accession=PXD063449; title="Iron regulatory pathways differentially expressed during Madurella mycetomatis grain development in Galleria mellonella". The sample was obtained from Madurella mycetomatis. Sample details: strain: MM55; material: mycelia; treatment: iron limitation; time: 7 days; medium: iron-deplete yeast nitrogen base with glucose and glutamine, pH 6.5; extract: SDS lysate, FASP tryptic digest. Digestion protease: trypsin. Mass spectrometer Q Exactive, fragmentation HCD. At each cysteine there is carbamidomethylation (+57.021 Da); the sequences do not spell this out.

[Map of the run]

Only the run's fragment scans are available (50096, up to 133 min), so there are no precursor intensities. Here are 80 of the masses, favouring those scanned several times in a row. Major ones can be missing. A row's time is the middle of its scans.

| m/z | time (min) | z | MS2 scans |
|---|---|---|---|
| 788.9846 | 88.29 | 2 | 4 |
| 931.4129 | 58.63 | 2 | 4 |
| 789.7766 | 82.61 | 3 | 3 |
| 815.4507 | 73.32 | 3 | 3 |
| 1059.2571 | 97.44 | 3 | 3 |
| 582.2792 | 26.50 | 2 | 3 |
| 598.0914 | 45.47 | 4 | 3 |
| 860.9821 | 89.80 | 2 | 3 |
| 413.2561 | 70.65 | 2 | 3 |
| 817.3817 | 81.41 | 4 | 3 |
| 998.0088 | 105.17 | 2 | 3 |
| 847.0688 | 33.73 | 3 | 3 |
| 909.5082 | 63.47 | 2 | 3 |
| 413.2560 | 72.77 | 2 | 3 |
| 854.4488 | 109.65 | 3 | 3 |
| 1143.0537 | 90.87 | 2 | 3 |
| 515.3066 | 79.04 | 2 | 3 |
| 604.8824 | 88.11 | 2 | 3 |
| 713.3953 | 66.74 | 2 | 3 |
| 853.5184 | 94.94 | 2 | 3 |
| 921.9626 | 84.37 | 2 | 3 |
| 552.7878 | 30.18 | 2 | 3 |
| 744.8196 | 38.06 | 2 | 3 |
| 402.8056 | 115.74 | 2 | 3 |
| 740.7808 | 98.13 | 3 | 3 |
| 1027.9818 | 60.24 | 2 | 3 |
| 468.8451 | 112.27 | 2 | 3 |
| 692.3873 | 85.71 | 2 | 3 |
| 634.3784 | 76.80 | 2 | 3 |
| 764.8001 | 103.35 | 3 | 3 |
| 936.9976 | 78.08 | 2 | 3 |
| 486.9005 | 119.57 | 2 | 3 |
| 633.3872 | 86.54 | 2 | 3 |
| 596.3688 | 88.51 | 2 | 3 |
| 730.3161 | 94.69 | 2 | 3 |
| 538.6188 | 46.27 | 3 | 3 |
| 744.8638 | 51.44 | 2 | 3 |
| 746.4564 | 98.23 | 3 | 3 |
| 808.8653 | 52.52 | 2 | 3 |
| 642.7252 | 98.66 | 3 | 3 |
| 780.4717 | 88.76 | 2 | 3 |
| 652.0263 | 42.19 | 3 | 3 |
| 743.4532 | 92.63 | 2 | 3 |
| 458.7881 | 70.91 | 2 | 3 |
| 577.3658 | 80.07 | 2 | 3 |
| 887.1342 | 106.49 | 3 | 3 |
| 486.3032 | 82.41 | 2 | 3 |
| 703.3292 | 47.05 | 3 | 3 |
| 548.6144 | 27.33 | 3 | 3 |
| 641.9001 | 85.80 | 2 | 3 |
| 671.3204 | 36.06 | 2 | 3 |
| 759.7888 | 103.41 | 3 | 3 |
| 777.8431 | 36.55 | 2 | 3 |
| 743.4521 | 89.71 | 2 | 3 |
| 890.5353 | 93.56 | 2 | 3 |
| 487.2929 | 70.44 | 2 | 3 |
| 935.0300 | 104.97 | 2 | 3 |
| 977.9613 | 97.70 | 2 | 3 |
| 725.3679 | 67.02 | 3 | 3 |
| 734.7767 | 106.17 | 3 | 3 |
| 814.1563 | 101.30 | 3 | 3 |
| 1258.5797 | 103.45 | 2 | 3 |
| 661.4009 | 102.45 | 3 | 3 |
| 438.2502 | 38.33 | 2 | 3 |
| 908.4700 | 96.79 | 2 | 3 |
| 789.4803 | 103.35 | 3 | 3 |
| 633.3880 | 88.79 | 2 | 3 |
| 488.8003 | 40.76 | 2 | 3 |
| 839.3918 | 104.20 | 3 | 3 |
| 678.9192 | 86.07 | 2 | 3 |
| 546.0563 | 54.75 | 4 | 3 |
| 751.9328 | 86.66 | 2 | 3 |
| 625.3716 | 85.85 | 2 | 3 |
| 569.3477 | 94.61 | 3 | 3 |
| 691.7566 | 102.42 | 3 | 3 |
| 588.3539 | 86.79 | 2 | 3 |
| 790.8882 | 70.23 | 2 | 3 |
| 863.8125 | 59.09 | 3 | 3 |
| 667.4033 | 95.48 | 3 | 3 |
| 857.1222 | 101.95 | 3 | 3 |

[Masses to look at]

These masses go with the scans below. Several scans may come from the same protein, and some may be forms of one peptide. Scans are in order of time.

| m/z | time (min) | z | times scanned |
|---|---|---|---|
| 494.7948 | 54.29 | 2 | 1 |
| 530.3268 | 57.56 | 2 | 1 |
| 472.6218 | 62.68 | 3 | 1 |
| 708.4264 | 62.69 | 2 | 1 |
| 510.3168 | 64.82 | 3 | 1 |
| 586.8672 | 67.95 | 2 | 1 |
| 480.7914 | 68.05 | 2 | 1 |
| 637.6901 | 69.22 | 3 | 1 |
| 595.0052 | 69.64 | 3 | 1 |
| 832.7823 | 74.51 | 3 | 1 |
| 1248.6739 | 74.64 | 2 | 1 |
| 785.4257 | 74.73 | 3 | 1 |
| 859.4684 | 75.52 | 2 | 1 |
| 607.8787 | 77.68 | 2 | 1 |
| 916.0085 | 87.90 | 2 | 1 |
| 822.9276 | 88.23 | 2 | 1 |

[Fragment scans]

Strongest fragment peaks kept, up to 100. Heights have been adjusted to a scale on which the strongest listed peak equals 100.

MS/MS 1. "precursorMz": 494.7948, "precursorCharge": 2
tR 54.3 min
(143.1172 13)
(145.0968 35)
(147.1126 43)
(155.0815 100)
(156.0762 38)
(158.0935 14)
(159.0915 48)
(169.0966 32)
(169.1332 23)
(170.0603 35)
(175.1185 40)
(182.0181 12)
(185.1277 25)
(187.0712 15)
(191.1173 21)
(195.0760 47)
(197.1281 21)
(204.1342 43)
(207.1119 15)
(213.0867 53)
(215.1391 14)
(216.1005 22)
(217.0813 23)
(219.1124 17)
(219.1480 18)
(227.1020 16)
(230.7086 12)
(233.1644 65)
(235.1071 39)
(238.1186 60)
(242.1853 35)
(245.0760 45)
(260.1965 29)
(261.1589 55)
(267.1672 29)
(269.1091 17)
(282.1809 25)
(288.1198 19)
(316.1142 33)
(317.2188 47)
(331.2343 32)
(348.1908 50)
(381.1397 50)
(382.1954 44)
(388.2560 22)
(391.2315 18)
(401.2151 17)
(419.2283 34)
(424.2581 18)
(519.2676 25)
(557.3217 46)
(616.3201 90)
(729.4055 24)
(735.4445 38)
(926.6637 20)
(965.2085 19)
Top hit: GPVSFLALGK (prob. 0.99)
From: 5-methyltetrahydropteroyltriglutamate--homocysteine S-methyltransferase (MMYC01_210175, A0A175VRB1)
Assigned peaks: y1 = 147.1126; b2 = 155.0815; y2 = 204.1342; y3 = 317.2188; y4 = 388.2560; y7 = 735.4445

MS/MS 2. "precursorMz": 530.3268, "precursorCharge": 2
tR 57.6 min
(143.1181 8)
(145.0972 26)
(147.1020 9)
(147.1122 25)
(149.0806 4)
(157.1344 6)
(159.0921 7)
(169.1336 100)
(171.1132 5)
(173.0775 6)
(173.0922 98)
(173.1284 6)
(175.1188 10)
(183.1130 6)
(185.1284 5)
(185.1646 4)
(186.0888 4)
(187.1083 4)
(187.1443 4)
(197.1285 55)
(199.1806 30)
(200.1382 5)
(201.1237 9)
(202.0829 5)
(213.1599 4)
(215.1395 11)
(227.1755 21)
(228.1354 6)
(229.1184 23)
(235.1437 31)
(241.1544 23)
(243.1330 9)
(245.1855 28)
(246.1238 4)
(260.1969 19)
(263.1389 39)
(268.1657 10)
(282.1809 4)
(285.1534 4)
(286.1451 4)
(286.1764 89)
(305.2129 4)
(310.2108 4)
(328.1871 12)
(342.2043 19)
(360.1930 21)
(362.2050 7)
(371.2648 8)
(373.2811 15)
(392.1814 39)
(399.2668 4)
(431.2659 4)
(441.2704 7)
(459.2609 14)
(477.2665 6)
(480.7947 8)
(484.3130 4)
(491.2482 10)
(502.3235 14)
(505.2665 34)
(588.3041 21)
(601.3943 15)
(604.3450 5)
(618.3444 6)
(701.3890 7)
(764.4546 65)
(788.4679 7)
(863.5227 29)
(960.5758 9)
Top hit: VPVYVELLK (prob. 0.99)
From: 5-methyltetrahydropteroyltriglutamate--homocysteine S-methyltransferase (MMYC01_210175, A0A175VRB1)
Assigned peaks: y1 = 147.1122; a2 = 169.1336; b2 = 197.1285; y2 = 260.1969; internal VEL = 342.2043; internal PVY = 360.1930; internal VYV = 362.2050; y3 = 373.2811; internal YVE = 392.1814; a4 = 431.2659; b4 = 459.2609; y8^2 = 480.7947; y4-H2O = 484.3130; internal VYVE = 491.2482; y4 = 502.3235; internal YVEL = 505.2665; internal PVYVE = 588.3041; y5 = 601.3943; internal PVYVEL = 701.3890; y6 = 764.4546; y7 = 863.5227; y8 = 960.5758

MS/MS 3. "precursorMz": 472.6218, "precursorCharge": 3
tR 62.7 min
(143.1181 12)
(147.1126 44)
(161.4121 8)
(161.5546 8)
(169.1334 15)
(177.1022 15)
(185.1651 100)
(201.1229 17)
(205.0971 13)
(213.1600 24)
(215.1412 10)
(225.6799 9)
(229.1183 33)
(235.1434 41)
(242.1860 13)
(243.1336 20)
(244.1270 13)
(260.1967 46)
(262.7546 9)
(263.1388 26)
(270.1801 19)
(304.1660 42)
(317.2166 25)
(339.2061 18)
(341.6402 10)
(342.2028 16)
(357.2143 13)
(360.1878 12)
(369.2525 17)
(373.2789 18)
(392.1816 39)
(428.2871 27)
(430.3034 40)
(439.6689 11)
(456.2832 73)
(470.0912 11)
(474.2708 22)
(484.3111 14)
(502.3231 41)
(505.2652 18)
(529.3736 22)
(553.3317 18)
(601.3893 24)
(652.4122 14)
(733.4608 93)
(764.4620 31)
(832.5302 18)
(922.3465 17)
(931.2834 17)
Relative to scan 2, the neutral mass is about 356.20 Da heavier. The peaks in common include that scan's y1, y2, y3, y4, y5 and y6. Moved by the same mass: that scan's b2 to 553.3317 (b5 here).
Top hit: DKLVPVYVELLK (prob. 0.99)
From: 5-methyltetrahydropteroyltriglutamate--homocysteine S-methyltransferase (MMYC01_210175, A0A175VRB1)
Assigned peaks: y1 = 147.1126; y2-H2O = 242.1860; b2 = 244.1270; y2 = 260.1967; b3-H2O = 339.2061; internal VEL = 342.2028; b3 = 357.2143; y3 = 373.2789; internal YVE = 392.1816; a4 = 428.2871; b4 = 456.2832; y4-H2O = 484.3111; y4 = 502.3231; internal YVEL = 505.2652; b5 = 553.3317; y5 = 601.3893; b6 = 652.4122; y6 = 764.4620

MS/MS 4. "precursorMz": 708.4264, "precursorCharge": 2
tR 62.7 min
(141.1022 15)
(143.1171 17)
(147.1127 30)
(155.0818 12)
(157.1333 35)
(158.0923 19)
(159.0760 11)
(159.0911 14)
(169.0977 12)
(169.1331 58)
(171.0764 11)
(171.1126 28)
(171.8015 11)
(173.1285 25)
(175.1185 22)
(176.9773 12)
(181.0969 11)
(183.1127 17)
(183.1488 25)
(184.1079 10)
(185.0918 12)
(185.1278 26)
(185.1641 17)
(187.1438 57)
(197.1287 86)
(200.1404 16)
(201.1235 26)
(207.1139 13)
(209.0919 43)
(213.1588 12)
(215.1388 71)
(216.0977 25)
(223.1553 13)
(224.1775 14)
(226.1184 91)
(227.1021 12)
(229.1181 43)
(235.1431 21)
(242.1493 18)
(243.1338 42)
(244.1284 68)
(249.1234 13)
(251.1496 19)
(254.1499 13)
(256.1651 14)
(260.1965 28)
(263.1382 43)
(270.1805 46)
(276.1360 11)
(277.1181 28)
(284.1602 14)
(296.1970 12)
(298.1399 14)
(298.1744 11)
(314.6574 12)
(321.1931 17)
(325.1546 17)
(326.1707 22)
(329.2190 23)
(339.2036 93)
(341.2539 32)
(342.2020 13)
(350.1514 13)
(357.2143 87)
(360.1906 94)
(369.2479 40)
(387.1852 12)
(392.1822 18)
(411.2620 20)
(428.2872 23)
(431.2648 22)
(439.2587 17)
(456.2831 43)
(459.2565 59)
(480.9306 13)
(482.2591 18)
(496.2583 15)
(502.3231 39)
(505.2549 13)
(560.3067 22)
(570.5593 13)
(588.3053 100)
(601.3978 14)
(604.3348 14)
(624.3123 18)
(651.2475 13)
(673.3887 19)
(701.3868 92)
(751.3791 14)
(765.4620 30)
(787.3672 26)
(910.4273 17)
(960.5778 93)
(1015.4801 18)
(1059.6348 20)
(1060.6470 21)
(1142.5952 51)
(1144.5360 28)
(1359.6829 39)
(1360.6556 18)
Same neutral mass as scan 3, at another charge and at about the same time. Recurring here: that scan's b2, b3, b4, y1, y2, y4 and y5.
Top hit: DKLVPVYVELLK (prob. 0.99)
From: 5-methyltetrahydropteroyltriglutamate--homocysteine S-methyltransferase (MMYC01_210175, A0A175VRB1)
Assigned peaks: y1 = 147.1127; b2-H2O = 226.1184; b2-NH3 = 227.1021; b2 = 244.1284; y2 = 260.1965; internal VPV = 296.1970; a3 = 329.2190; b3-H2O = 339.2036; internal KLV = 341.2539; internal VEL = 342.2020; b3 = 357.2143; internal PVY = 360.1906; internal YVE = 392.1822; a4 = 428.2872; b4-NH3 = 439.2587; b4 = 456.2831; internal VPVY = 459.2565; y4 = 502.3231; internal PVYVE = 588.3053; y5 = 601.3978; internal PVYVEL = 701.3868; y8 = 960.5778; y9 = 1059.6348; y9 M+1 = 1060.6470

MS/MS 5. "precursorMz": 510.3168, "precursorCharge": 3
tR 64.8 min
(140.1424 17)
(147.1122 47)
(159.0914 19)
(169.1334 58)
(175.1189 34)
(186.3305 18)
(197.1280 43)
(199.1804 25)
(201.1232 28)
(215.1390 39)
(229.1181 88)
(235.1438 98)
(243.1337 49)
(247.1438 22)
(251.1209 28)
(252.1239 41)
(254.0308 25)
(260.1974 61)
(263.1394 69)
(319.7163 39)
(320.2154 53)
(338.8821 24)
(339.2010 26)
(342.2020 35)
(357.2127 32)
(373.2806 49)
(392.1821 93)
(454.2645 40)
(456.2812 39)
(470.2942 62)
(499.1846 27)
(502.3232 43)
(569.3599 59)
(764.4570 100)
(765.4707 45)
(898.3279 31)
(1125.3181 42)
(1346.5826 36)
Relative to scan 3, the neutral mass is about 113.09 Da heavier. Recurring here: scan 3's y1, y2, y3, y4 and y6. Shifted by that mass: scan 3's b2 to 357.2127 (b3 here), b3 to 470.2942 (b4 here), b4 to 569.3599 (b5 here).
Top hit: LDKLVPVYVELLK (prob. 0.99)
From: 5-methyltetrahydropteroyltriglutamate--homocysteine S-methyltransferase (MMYC01_210175, A0A175VRB1)
Assigned peaks: y1 = 147.1122; a2 = 201.1232; b2 = 229.1181; y2 = 260.1974; b3-H2O = 339.2010; internal VEL = 342.2020; b3 = 357.2127; y3 = 373.2806; internal YVE = 392.1821; internal DKLV = 456.2812; b4 = 470.2942; y4 = 502.3232; b5 = 569.3599; y6 = 764.4570

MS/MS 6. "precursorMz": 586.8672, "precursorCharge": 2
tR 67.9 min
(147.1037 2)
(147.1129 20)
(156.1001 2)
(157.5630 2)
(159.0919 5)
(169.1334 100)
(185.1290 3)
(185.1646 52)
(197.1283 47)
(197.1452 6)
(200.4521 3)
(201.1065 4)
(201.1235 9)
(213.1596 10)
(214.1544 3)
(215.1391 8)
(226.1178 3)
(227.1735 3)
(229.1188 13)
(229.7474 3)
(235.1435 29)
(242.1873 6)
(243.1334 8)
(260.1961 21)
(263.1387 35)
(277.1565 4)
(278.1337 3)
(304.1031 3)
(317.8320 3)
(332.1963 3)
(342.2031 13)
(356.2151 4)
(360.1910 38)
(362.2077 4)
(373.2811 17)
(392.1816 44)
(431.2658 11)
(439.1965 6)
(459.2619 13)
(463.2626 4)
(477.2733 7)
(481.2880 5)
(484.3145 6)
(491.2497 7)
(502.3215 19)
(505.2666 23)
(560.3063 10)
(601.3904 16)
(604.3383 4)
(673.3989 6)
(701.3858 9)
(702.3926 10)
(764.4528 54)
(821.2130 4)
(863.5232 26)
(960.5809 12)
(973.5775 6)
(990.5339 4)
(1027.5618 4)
Relative to scan 2, the neutral mass is about 113.08 Da heavier. The peaks in common include that scan's y1, y2, y3, y4, y5, y6, y7 and y8.
Top hit: LVPVYVELLK (prob. 0.99)
From: 5-methyltetrahydropteroyltriglutamate--homocysteine S-methyltransferase (MMYC01_210175, A0A175VRB1)
Assigned peaks: y1 = 147.1129; a2 = 185.1646; b2 = 213.1596; y2-H2O = 242.1873; y2 = 260.1961; internal VEL = 342.2031; internal ELL = 356.2151; internal PVY = 360.1910; internal VYV = 362.2077; y3 = 373.2811; internal YVE = 392.1816; internal VPVY = 459.2619; y4-H2O = 484.3145; internal VYVE = 491.2497; y4 = 502.3215; internal YVEL = 505.2666; y5 = 601.3904; internal PVYVEL = 701.3858; y6 = 764.4528; y7 = 863.5232; y8 = 960.5809

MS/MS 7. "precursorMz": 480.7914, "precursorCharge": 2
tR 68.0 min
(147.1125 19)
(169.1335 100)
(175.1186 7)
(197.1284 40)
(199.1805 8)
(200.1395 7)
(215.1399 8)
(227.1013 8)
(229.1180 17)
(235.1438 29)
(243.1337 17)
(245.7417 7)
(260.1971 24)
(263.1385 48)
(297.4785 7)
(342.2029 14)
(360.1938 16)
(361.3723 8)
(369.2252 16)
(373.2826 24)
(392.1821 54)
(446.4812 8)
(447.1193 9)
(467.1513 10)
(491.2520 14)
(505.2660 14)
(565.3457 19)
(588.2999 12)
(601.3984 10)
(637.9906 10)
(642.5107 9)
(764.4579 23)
Compared with scan 2, this peptide measures about 99.07 Da lighter. Recurring here: that scan's y1, y2, y3, y5 and y6. Moved by the same mass: that scan's b4 to 360.1938 (b3 here).
Top hit: PVYVELLK (prob. 0.98)
From: 5-methyltetrahydropteroyltriglutamate--homocysteine S-methyltransferase (MMYC01_210175, A0A175VRB1)
Assigned peaks: y1 = 147.1125; a2 = 169.1335; b2 = 197.1284; internal EL-CO = 215.1399; internal VE = 229.1180; internal VY-CO = 235.1438; internal EL = 243.1337; y2 = 260.1971; internal VY = 263.1385; internal VEL = 342.2029; b3 = 360.1938; y3 = 373.2826; internal YVE = 392.1821; internal VYVE = 491.2520; internal YVEL = 505.2660; b5 = 588.2999; y5 = 601.3984; y6 = 764.4579

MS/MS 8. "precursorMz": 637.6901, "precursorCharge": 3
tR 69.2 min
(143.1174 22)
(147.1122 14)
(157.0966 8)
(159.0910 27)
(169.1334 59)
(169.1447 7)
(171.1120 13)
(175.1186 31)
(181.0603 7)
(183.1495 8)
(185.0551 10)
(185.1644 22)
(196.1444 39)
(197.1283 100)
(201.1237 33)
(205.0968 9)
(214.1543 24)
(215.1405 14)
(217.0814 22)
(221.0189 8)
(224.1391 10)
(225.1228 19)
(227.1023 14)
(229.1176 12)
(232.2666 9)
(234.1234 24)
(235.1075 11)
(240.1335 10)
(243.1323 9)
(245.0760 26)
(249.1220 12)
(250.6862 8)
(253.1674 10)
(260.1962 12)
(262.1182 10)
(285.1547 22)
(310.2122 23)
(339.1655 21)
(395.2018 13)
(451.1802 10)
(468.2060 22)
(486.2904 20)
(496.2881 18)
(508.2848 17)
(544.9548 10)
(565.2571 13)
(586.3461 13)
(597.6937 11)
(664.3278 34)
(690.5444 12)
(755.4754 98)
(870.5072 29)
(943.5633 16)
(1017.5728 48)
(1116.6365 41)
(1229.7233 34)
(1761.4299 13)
Top hit: QIDEPVLVFDLRPEIK (prob. 0.99)
From: 5-methyltetrahydropteroyltriglutamate--homocysteine S-methyltransferase (MMYC01_210175, A0A175VRB1)
Assigned peaks: y1 = 147.1122; a2 = 214.1543; b2-H2O = 224.1391; b2-NH3 = 225.1228; y2 = 260.1962; internal PVL = 310.2122; b3-H2O = 339.1655; b4-H2O = 468.2060; y4 = 486.2904; internal LRPE = 496.2881; b5-H2O = 565.2571; b6-H2O = 664.3278; y6 = 755.4754; y7 = 870.5072; y8 = 1017.5728; y9 = 1116.6365; y10 = 1229.7233

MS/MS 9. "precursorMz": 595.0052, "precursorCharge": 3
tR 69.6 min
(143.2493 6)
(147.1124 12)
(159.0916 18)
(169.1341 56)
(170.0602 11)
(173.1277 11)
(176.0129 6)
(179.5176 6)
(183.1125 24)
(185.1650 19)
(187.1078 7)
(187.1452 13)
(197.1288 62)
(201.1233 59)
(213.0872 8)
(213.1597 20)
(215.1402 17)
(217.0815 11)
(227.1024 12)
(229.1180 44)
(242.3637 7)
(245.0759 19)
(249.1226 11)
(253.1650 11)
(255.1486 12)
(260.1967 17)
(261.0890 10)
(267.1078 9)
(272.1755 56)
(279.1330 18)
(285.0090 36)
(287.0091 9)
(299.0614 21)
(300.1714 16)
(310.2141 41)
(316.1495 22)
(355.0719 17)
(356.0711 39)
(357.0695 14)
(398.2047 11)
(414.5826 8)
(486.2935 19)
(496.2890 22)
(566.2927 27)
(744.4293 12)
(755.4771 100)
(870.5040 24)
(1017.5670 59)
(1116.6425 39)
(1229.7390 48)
Against scan 8, this peptide measures about 128.05 Da lighter. Shared peaks include scan 8's y1, y2, y4, y6, y7, y8 and y9.
Top hit: IDEPVLVFDLRPEIK (prob. 0.99)
From: 5-methyltetrahydropteroyltriglutamate--homocysteine S-methyltransferase (MMYC01_210175, A0A175VRB1)
Assigned peaks: y1 = 147.1124; a2 = 201.1233; b2 = 229.1180; y2 = 260.1967; internal PVL = 310.2141; y4 = 486.2935; internal LRPE = 496.2890; y6 = 755.4771; y7 = 870.5040; y8 = 1017.5670; y9 = 1116.6425

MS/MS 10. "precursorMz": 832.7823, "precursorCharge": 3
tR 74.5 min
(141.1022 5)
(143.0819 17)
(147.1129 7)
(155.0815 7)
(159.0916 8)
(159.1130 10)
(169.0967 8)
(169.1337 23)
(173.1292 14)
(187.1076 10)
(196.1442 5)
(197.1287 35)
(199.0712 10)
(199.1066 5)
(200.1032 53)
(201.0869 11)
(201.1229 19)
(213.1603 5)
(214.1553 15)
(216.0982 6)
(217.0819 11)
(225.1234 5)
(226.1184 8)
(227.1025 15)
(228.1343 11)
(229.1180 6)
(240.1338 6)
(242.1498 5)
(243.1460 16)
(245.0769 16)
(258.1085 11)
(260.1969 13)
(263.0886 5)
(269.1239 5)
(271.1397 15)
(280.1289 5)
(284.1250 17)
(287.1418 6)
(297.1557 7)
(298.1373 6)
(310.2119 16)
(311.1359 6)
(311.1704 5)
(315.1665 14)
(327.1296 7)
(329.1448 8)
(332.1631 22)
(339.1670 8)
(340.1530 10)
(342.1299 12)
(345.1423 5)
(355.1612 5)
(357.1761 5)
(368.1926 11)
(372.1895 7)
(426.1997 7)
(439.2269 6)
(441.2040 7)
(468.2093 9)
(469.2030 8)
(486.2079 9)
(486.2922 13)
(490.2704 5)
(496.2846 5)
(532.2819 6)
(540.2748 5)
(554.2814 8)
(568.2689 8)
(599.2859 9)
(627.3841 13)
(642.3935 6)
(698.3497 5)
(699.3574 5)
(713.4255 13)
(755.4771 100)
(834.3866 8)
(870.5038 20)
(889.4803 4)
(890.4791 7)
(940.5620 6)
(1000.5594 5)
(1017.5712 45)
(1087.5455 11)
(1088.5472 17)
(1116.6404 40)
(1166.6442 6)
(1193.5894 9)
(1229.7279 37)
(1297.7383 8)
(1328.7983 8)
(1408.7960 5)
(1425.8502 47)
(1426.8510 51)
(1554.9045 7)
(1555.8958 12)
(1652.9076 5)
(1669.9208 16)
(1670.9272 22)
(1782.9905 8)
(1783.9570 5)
Against scan 8, the neutral mass is about 585.28 Da heavier. Recurring here: scan 8's y1, y2, y4, y6, y7, y8, y9 and y10.
Top hit: AAGAESVQIDEPVLVFDLRPEIK (prob. 0.99)
From: 5-methyltetrahydropteroyltriglutamate--homocysteine S-methyltransferase (MMYC01_210175, A0A175VRB1)
Assigned peaks: b2 = 143.0819; y1 = 147.1129; b3 = 200.1032; a4 = 243.1460; internal GAE = 258.1085; y2 = 260.1969; b4 = 271.1397; internal SVQ-H2O = 297.1557; internal PVL = 310.2119; internal SVQ = 315.1665; internal AGAE = 329.1448; internal DEP = 342.1299; internal GAES = 345.1423; internal QID = 357.1761; b6-H2O = 469.2030; y4 = 486.2922; internal LRPE = 496.2846; b7-H2O = 568.2689; y5 = 642.3935; y12^2 = 713.4255; y6 = 755.4771; y7 = 870.5038; y8 = 1017.5712; y9 = 1116.6404; y10 = 1229.7279; y11 = 1328.7983; y12 = 1425.8502; y12 M+1 = 1426.8510; y13 = 1554.9045; y13 M+1 = 1555.8958; y14 = 1669.9208; y14 M+1 = 1670.9272; y15 = 1782.9905

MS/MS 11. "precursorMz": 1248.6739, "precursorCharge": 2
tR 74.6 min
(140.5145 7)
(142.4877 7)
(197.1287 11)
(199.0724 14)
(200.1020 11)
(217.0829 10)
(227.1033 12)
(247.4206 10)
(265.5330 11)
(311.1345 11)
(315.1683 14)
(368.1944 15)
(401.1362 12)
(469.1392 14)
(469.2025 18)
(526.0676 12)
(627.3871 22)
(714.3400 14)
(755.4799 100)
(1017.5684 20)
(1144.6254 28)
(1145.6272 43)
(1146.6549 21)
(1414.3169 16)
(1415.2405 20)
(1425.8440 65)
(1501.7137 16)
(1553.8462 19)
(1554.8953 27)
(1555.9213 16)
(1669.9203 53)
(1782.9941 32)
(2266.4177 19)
Same neutral mass as scan 10, in a different charge state and at about the same time. Shared peaks include that scan's b3, y6, y8, y12, y13, y14 and y15.
Top hit: AAGAESVQIDEPVLVFDLRPEIK (prob. 0.90)
From: 5-methyltetrahydropteroyltriglutamate--homocysteine S-methyltransferase (MMYC01_210175, A0A175VRB1)
Assigned peaks: internal PV = 197.1287; internal ES-H2O = 199.0724; b3 = 200.1020; internal ES = 217.0829; internal EP = 227.1033; internal SVQ = 315.1683; b6-H2O = 469.2025; b8 = 714.3400; y6 = 755.4799; y8 = 1017.5684; y12 = 1425.8440; y13 = 1554.8953; y14 = 1669.9203; y15 = 1782.9941

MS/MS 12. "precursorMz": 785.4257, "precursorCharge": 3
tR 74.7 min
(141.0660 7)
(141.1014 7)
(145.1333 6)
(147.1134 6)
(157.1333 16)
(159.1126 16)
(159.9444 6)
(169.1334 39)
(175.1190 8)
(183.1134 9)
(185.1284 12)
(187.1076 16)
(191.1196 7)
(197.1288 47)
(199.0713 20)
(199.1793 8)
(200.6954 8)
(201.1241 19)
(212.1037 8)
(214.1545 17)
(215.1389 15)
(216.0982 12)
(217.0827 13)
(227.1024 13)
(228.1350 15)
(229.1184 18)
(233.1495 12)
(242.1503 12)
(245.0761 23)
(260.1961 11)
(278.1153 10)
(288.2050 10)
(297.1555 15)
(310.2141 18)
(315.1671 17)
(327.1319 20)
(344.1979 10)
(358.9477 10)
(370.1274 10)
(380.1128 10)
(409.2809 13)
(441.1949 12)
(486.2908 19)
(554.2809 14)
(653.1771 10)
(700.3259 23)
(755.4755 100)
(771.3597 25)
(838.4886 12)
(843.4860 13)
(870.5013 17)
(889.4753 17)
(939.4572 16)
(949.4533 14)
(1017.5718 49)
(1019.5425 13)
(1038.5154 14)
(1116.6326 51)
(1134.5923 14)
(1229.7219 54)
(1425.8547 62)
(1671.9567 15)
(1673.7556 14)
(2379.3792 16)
Relative to scan 10, this peptide measures about 142.07 Da lighter. The peaks in common include scan 10's y2, y4, y6, y7, y8, y9, y10 and y12.
Top hit: GAESVQIDEPVLVFDLRPEIK (prob. 0.90)
From: 5-methyltetrahydropteroyltriglutamate--homocysteine S-methyltransferase (MMYC01_210175, A0A175VRB1)
Assigned peaks: y1 = 147.1134; y2 = 260.1961; internal SVQ-H2O = 297.1555; internal PVL = 310.2141; internal SVQ = 315.1671; b4-H2O = 327.1319; internal PVLV = 409.2809; internal DEPV = 441.1949; y4 = 486.2908; y6 = 755.4755; y7 = 870.5013; y8 = 1017.5718; y9 = 1116.6326; y10 = 1229.7219; y12 = 1425.8547

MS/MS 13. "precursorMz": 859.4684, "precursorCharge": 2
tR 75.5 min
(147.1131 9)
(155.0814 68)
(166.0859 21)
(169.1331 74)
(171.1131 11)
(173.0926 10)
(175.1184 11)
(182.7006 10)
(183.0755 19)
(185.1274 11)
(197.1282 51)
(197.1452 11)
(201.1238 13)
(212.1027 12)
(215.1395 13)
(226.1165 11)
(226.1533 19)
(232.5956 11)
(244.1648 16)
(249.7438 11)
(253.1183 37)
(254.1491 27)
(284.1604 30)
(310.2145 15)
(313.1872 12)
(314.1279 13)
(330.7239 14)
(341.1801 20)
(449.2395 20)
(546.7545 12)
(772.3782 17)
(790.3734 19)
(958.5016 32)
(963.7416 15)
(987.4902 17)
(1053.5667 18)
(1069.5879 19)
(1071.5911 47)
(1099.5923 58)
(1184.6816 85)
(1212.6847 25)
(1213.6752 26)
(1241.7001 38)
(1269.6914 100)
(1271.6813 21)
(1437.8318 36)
Top hit: EAGFQTRPVLLGPVSF (prob. 0.90)
From: 5-methyltetrahydropteroyltriglutamate--homocysteine S-methyltransferase (MMYC01_210175, A0A175VRB1)
Assigned peaks: y1 = 166.0859; a2 = 173.0926; b2-H2O = 183.0755; y2 = 253.1183; internal GPV = 254.1491; internal PVS = 284.1604; internal PVL = 310.2145; internal GPVS = 341.1801; y4 = 449.2395; b7-H2O = 772.3782; b7 = 790.3734; a10 = 1071.5911; b10 = 1099.5923; a11 = 1184.6816; b11 = 1212.6847; a12 = 1241.7001; b12 = 1269.6914

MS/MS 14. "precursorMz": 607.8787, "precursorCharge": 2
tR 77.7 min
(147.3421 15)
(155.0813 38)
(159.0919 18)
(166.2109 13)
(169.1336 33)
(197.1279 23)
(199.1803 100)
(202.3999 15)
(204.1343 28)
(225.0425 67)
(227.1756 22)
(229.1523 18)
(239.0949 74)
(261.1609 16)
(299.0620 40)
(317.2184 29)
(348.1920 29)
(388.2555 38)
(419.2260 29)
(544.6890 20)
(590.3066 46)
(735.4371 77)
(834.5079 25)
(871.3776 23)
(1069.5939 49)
Against scan 1, this peptide measures about 226.17 Da heavier. The peaks in common include that scan's y2, y3, y4 and y7.
Top hit: LLGPVSFLALGK (prob. 0.99)
From: 5-methyltetrahydropteroyltriglutamate--homocysteine S-methyltransferase (MMYC01_210175, A0A175VRB1)
Assigned peaks: a2 = 199.1803; y2 = 204.1343; b2 = 227.1756; y3 = 317.2184; internal SFL = 348.1920; y4 = 388.2555; internal SFLA = 419.2260; y7 = 735.4371; y8 = 834.5079

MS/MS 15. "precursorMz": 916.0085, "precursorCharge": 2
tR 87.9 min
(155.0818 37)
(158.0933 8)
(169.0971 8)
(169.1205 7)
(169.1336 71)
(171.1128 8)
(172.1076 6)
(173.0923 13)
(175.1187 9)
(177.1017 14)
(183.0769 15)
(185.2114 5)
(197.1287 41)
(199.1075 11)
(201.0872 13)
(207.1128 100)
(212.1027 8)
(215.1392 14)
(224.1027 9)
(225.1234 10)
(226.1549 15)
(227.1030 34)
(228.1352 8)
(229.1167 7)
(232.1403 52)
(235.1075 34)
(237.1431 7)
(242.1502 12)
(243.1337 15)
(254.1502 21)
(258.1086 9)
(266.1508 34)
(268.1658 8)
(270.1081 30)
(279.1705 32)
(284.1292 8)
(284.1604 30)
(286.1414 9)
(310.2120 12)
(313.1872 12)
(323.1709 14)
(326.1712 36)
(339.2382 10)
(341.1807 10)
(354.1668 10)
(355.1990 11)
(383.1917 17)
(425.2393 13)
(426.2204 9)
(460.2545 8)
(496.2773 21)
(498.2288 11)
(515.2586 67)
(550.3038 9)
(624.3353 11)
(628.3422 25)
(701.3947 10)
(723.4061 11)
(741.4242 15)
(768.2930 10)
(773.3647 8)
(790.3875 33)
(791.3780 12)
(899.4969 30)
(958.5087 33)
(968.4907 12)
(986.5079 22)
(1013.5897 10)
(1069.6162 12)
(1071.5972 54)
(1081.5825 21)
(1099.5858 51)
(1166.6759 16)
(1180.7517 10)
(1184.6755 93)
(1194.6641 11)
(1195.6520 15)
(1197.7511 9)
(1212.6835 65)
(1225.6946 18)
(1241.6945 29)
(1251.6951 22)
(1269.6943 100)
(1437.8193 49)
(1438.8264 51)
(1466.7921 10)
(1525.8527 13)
Against scan 13, the neutral mass is about 113.08 Da heavier. Recurring here: scan 13's b7, b10, b11 and b12. Shifted by that mass: scan 13's y1 to 279.1705 (y2 here).
Top hit: EAGFQTRPVLLGPVSFL (prob. 0.99)
From: 5-methyltetrahydropteroyltriglutamate--homocysteine S-methyltransferase (MMYC01_210175, A0A175VRB1)
Assigned peaks: a2 = 173.0923; b2-H2O = 183.0769; b2 = 201.0872; internal GPV = 254.1502; b3 = 258.1086; internal PVS-H2O = 266.1508; internal LGP = 268.1658; y2 = 279.1705; internal PVS = 284.1604; internal PVL = 310.2120; internal GPVS = 341.1807; b10^2 = 550.3038; b7-NH3 = 773.3647; b7 = 790.3875; a9 = 958.5087; b9-H2O = 968.4907; b9 = 986.5079; a10 = 1071.5972; b10-H2O = 1081.5825; b10 = 1099.5858; a11 = 1184.6755; b11-H2O = 1194.6641; b11-NH3 = 1195.6520; y11 = 1197.7511; b11 = 1212.6835; a12 = 1241.6945; b12-H2O = 1251.6951; b12 = 1269.6943

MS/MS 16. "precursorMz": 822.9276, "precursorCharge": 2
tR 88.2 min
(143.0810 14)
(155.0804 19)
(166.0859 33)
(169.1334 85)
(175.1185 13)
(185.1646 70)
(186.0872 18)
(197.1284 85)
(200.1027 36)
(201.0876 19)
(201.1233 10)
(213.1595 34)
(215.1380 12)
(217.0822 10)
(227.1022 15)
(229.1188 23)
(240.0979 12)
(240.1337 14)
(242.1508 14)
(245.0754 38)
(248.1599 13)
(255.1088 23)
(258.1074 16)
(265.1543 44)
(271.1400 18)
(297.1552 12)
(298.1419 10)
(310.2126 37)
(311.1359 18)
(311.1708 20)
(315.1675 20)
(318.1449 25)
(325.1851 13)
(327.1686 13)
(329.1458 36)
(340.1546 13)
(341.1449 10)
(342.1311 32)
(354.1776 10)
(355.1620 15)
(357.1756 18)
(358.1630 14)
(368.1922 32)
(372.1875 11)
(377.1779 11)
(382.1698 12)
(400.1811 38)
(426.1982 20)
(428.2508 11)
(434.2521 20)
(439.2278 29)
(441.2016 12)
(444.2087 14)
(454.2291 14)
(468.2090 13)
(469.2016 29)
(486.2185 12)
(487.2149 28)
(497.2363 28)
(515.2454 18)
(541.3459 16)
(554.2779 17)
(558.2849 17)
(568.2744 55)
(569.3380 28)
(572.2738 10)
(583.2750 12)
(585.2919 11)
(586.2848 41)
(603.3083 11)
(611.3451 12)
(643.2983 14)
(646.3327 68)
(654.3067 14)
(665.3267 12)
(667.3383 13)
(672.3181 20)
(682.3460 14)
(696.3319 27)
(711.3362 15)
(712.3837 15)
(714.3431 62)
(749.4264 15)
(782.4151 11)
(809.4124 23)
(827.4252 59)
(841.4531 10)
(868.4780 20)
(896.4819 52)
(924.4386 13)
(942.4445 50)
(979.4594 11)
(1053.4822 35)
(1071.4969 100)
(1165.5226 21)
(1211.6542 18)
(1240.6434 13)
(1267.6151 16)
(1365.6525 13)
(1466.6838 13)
Compared with scan 10, this peptide measures about 851.48 Da lighter. Recurring here: scan 10's b2, b3 and b4. Moved by the same mass: scan 10's y8 to 166.0859 (y1 here), y9 to 265.1543 (y2 here).
Top hit: AAGAESVQIDEPVLVF (prob. 0.99)
From: 5-methyltetrahydropteroyltriglutamate--homocysteine S-methyltransferase (MMYC01_210175, A0A175VRB1)
Assigned peaks: b2 = 143.0810; y1 = 166.0859; b3 = 200.1027; internal GAE-H2O = 240.0979; internal GAE = 258.1074; y2 = 265.1543; b4 = 271.1400; internal SVQ-H2O = 297.1552; internal PVL = 310.2126; internal SVQ = 315.1675; internal AGAE = 329.1458; internal DEP = 342.1311; internal QID = 357.1756; internal IDE = 358.1630; a5 = 372.1875; b5-H2O = 382.1698; b5 = 400.1811; internal SVQI = 428.2508; internal ESVQ = 444.2087; b6-H2O = 469.2016; internal QIDE = 486.2185; b6 = 487.2149; a7 = 558.2849; b7-H2O = 568.2744; b7 = 586.2848; b8-H2O = 696.3319; b8 = 714.3431; b9-H2O = 809.4124; b9 = 827.4252; b10-H2O = 924.4386; b10 = 942.4445; b11-H2O = 1053.4822; b11 = 1071.4969; b13 = 1267.6151

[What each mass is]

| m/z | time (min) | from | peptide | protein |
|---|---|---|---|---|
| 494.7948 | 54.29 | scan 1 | GPVSFLALGK | 5-methyltetrahydropteroyltriglutamate--homocysteine S-methyltransferase (A0A175VRB1) |
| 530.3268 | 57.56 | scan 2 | VPVYVELLK | 5-methyltetrahydropteroyltriglutamate--homocysteine S-methyltransferase (A0A175VRB1) |
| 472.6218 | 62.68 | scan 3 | DKLVPVYVELLK | 5-methyltetrahydropteroyltriglutamate--homocysteine S-methyltransferase (A0A175VRB1) |
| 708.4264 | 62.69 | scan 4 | DKLVPVYVELLK | 5-methyltetrahydropteroyltriglutamate--homocysteine S-methyltransferase (A0A175VRB1) |
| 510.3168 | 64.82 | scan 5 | LDKLVPVYVELLK | 5-methyltetrahydropteroyltriglutamate--homocysteine S-methyltransferase (A0A175VRB1) |
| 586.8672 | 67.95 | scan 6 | LVPVYVELLK | 5-methyltetrahydropteroyltriglutamate--homocysteine S-methyltransferase (A0A175VRB1) |
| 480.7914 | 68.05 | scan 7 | PVYVELLK | 5-methyltetrahydropteroyltriglutamate--homocysteine S-methyltransferase (A0A175VRB1) |
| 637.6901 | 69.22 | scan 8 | QIDEPVLVFDLRPEIK | 5-methyltetrahydropteroyltriglutamate--homocysteine S-methyltransferase (A0A175VRB1) |
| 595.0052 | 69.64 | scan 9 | IDEPVLVFDLRPEIK | 5-methyltetrahydropteroyltriglutamate--homocysteine S-methyltransferase (A0A175VRB1) |
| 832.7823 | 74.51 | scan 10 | AAGAESVQIDEPVLVFDLRPEIK | 5-methyltetrahydropteroyltriglutamate--homocysteine S-methyltransferase (A0A175VRB1) |
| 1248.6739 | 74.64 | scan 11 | AAGAESVQIDEPVLVFDLRPEIK | 5-methyltetrahydropteroyltriglutamate--homocysteine S-methyltransferase (A0A175VRB1) |
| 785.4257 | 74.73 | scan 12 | GAESVQIDEPVLVFDLRPEIK | 5-methyltetrahydropteroyltriglutamate--homocysteine S-methyltransferase (A0A175VRB1) |
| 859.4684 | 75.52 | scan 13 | EAGFQTRPVLLGPVSF | 5-methyltetrahydropteroyltriglutamate--homocysteine S-methyltransferase (A0A175VRB1) |
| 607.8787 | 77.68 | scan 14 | LLGPVSFLALGK | 5-methyltetrahydropteroyltriglutamate--homocysteine S-methyltransferase (A0A175VRB1) |
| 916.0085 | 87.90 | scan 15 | EAGFQTRPVLLGPVSFL | 5-methyltetrahydropteroyltriglutamate--homocysteine S-methyltransferase (A0A175VRB1) |
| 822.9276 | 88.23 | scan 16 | AAGAESVQIDEPVLVF | 5-methyltetrahydropteroyltriglutamate--homocysteine S-methyltransferase (A0A175VRB1) |

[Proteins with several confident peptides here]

- Scans 1, 2, 3, 4, 5, 6, 7, 8, 9, 10, 11, 12, 13, 14, 15 and 16: 14 peptides of 5-methyltetrahydropteroyltriglutamate--homocysteine S-methyltransferase (MMYC01_210175, A0A175VRB1). These scans cover residues 151-171, 184-196 and 200-222 of its 768 residues.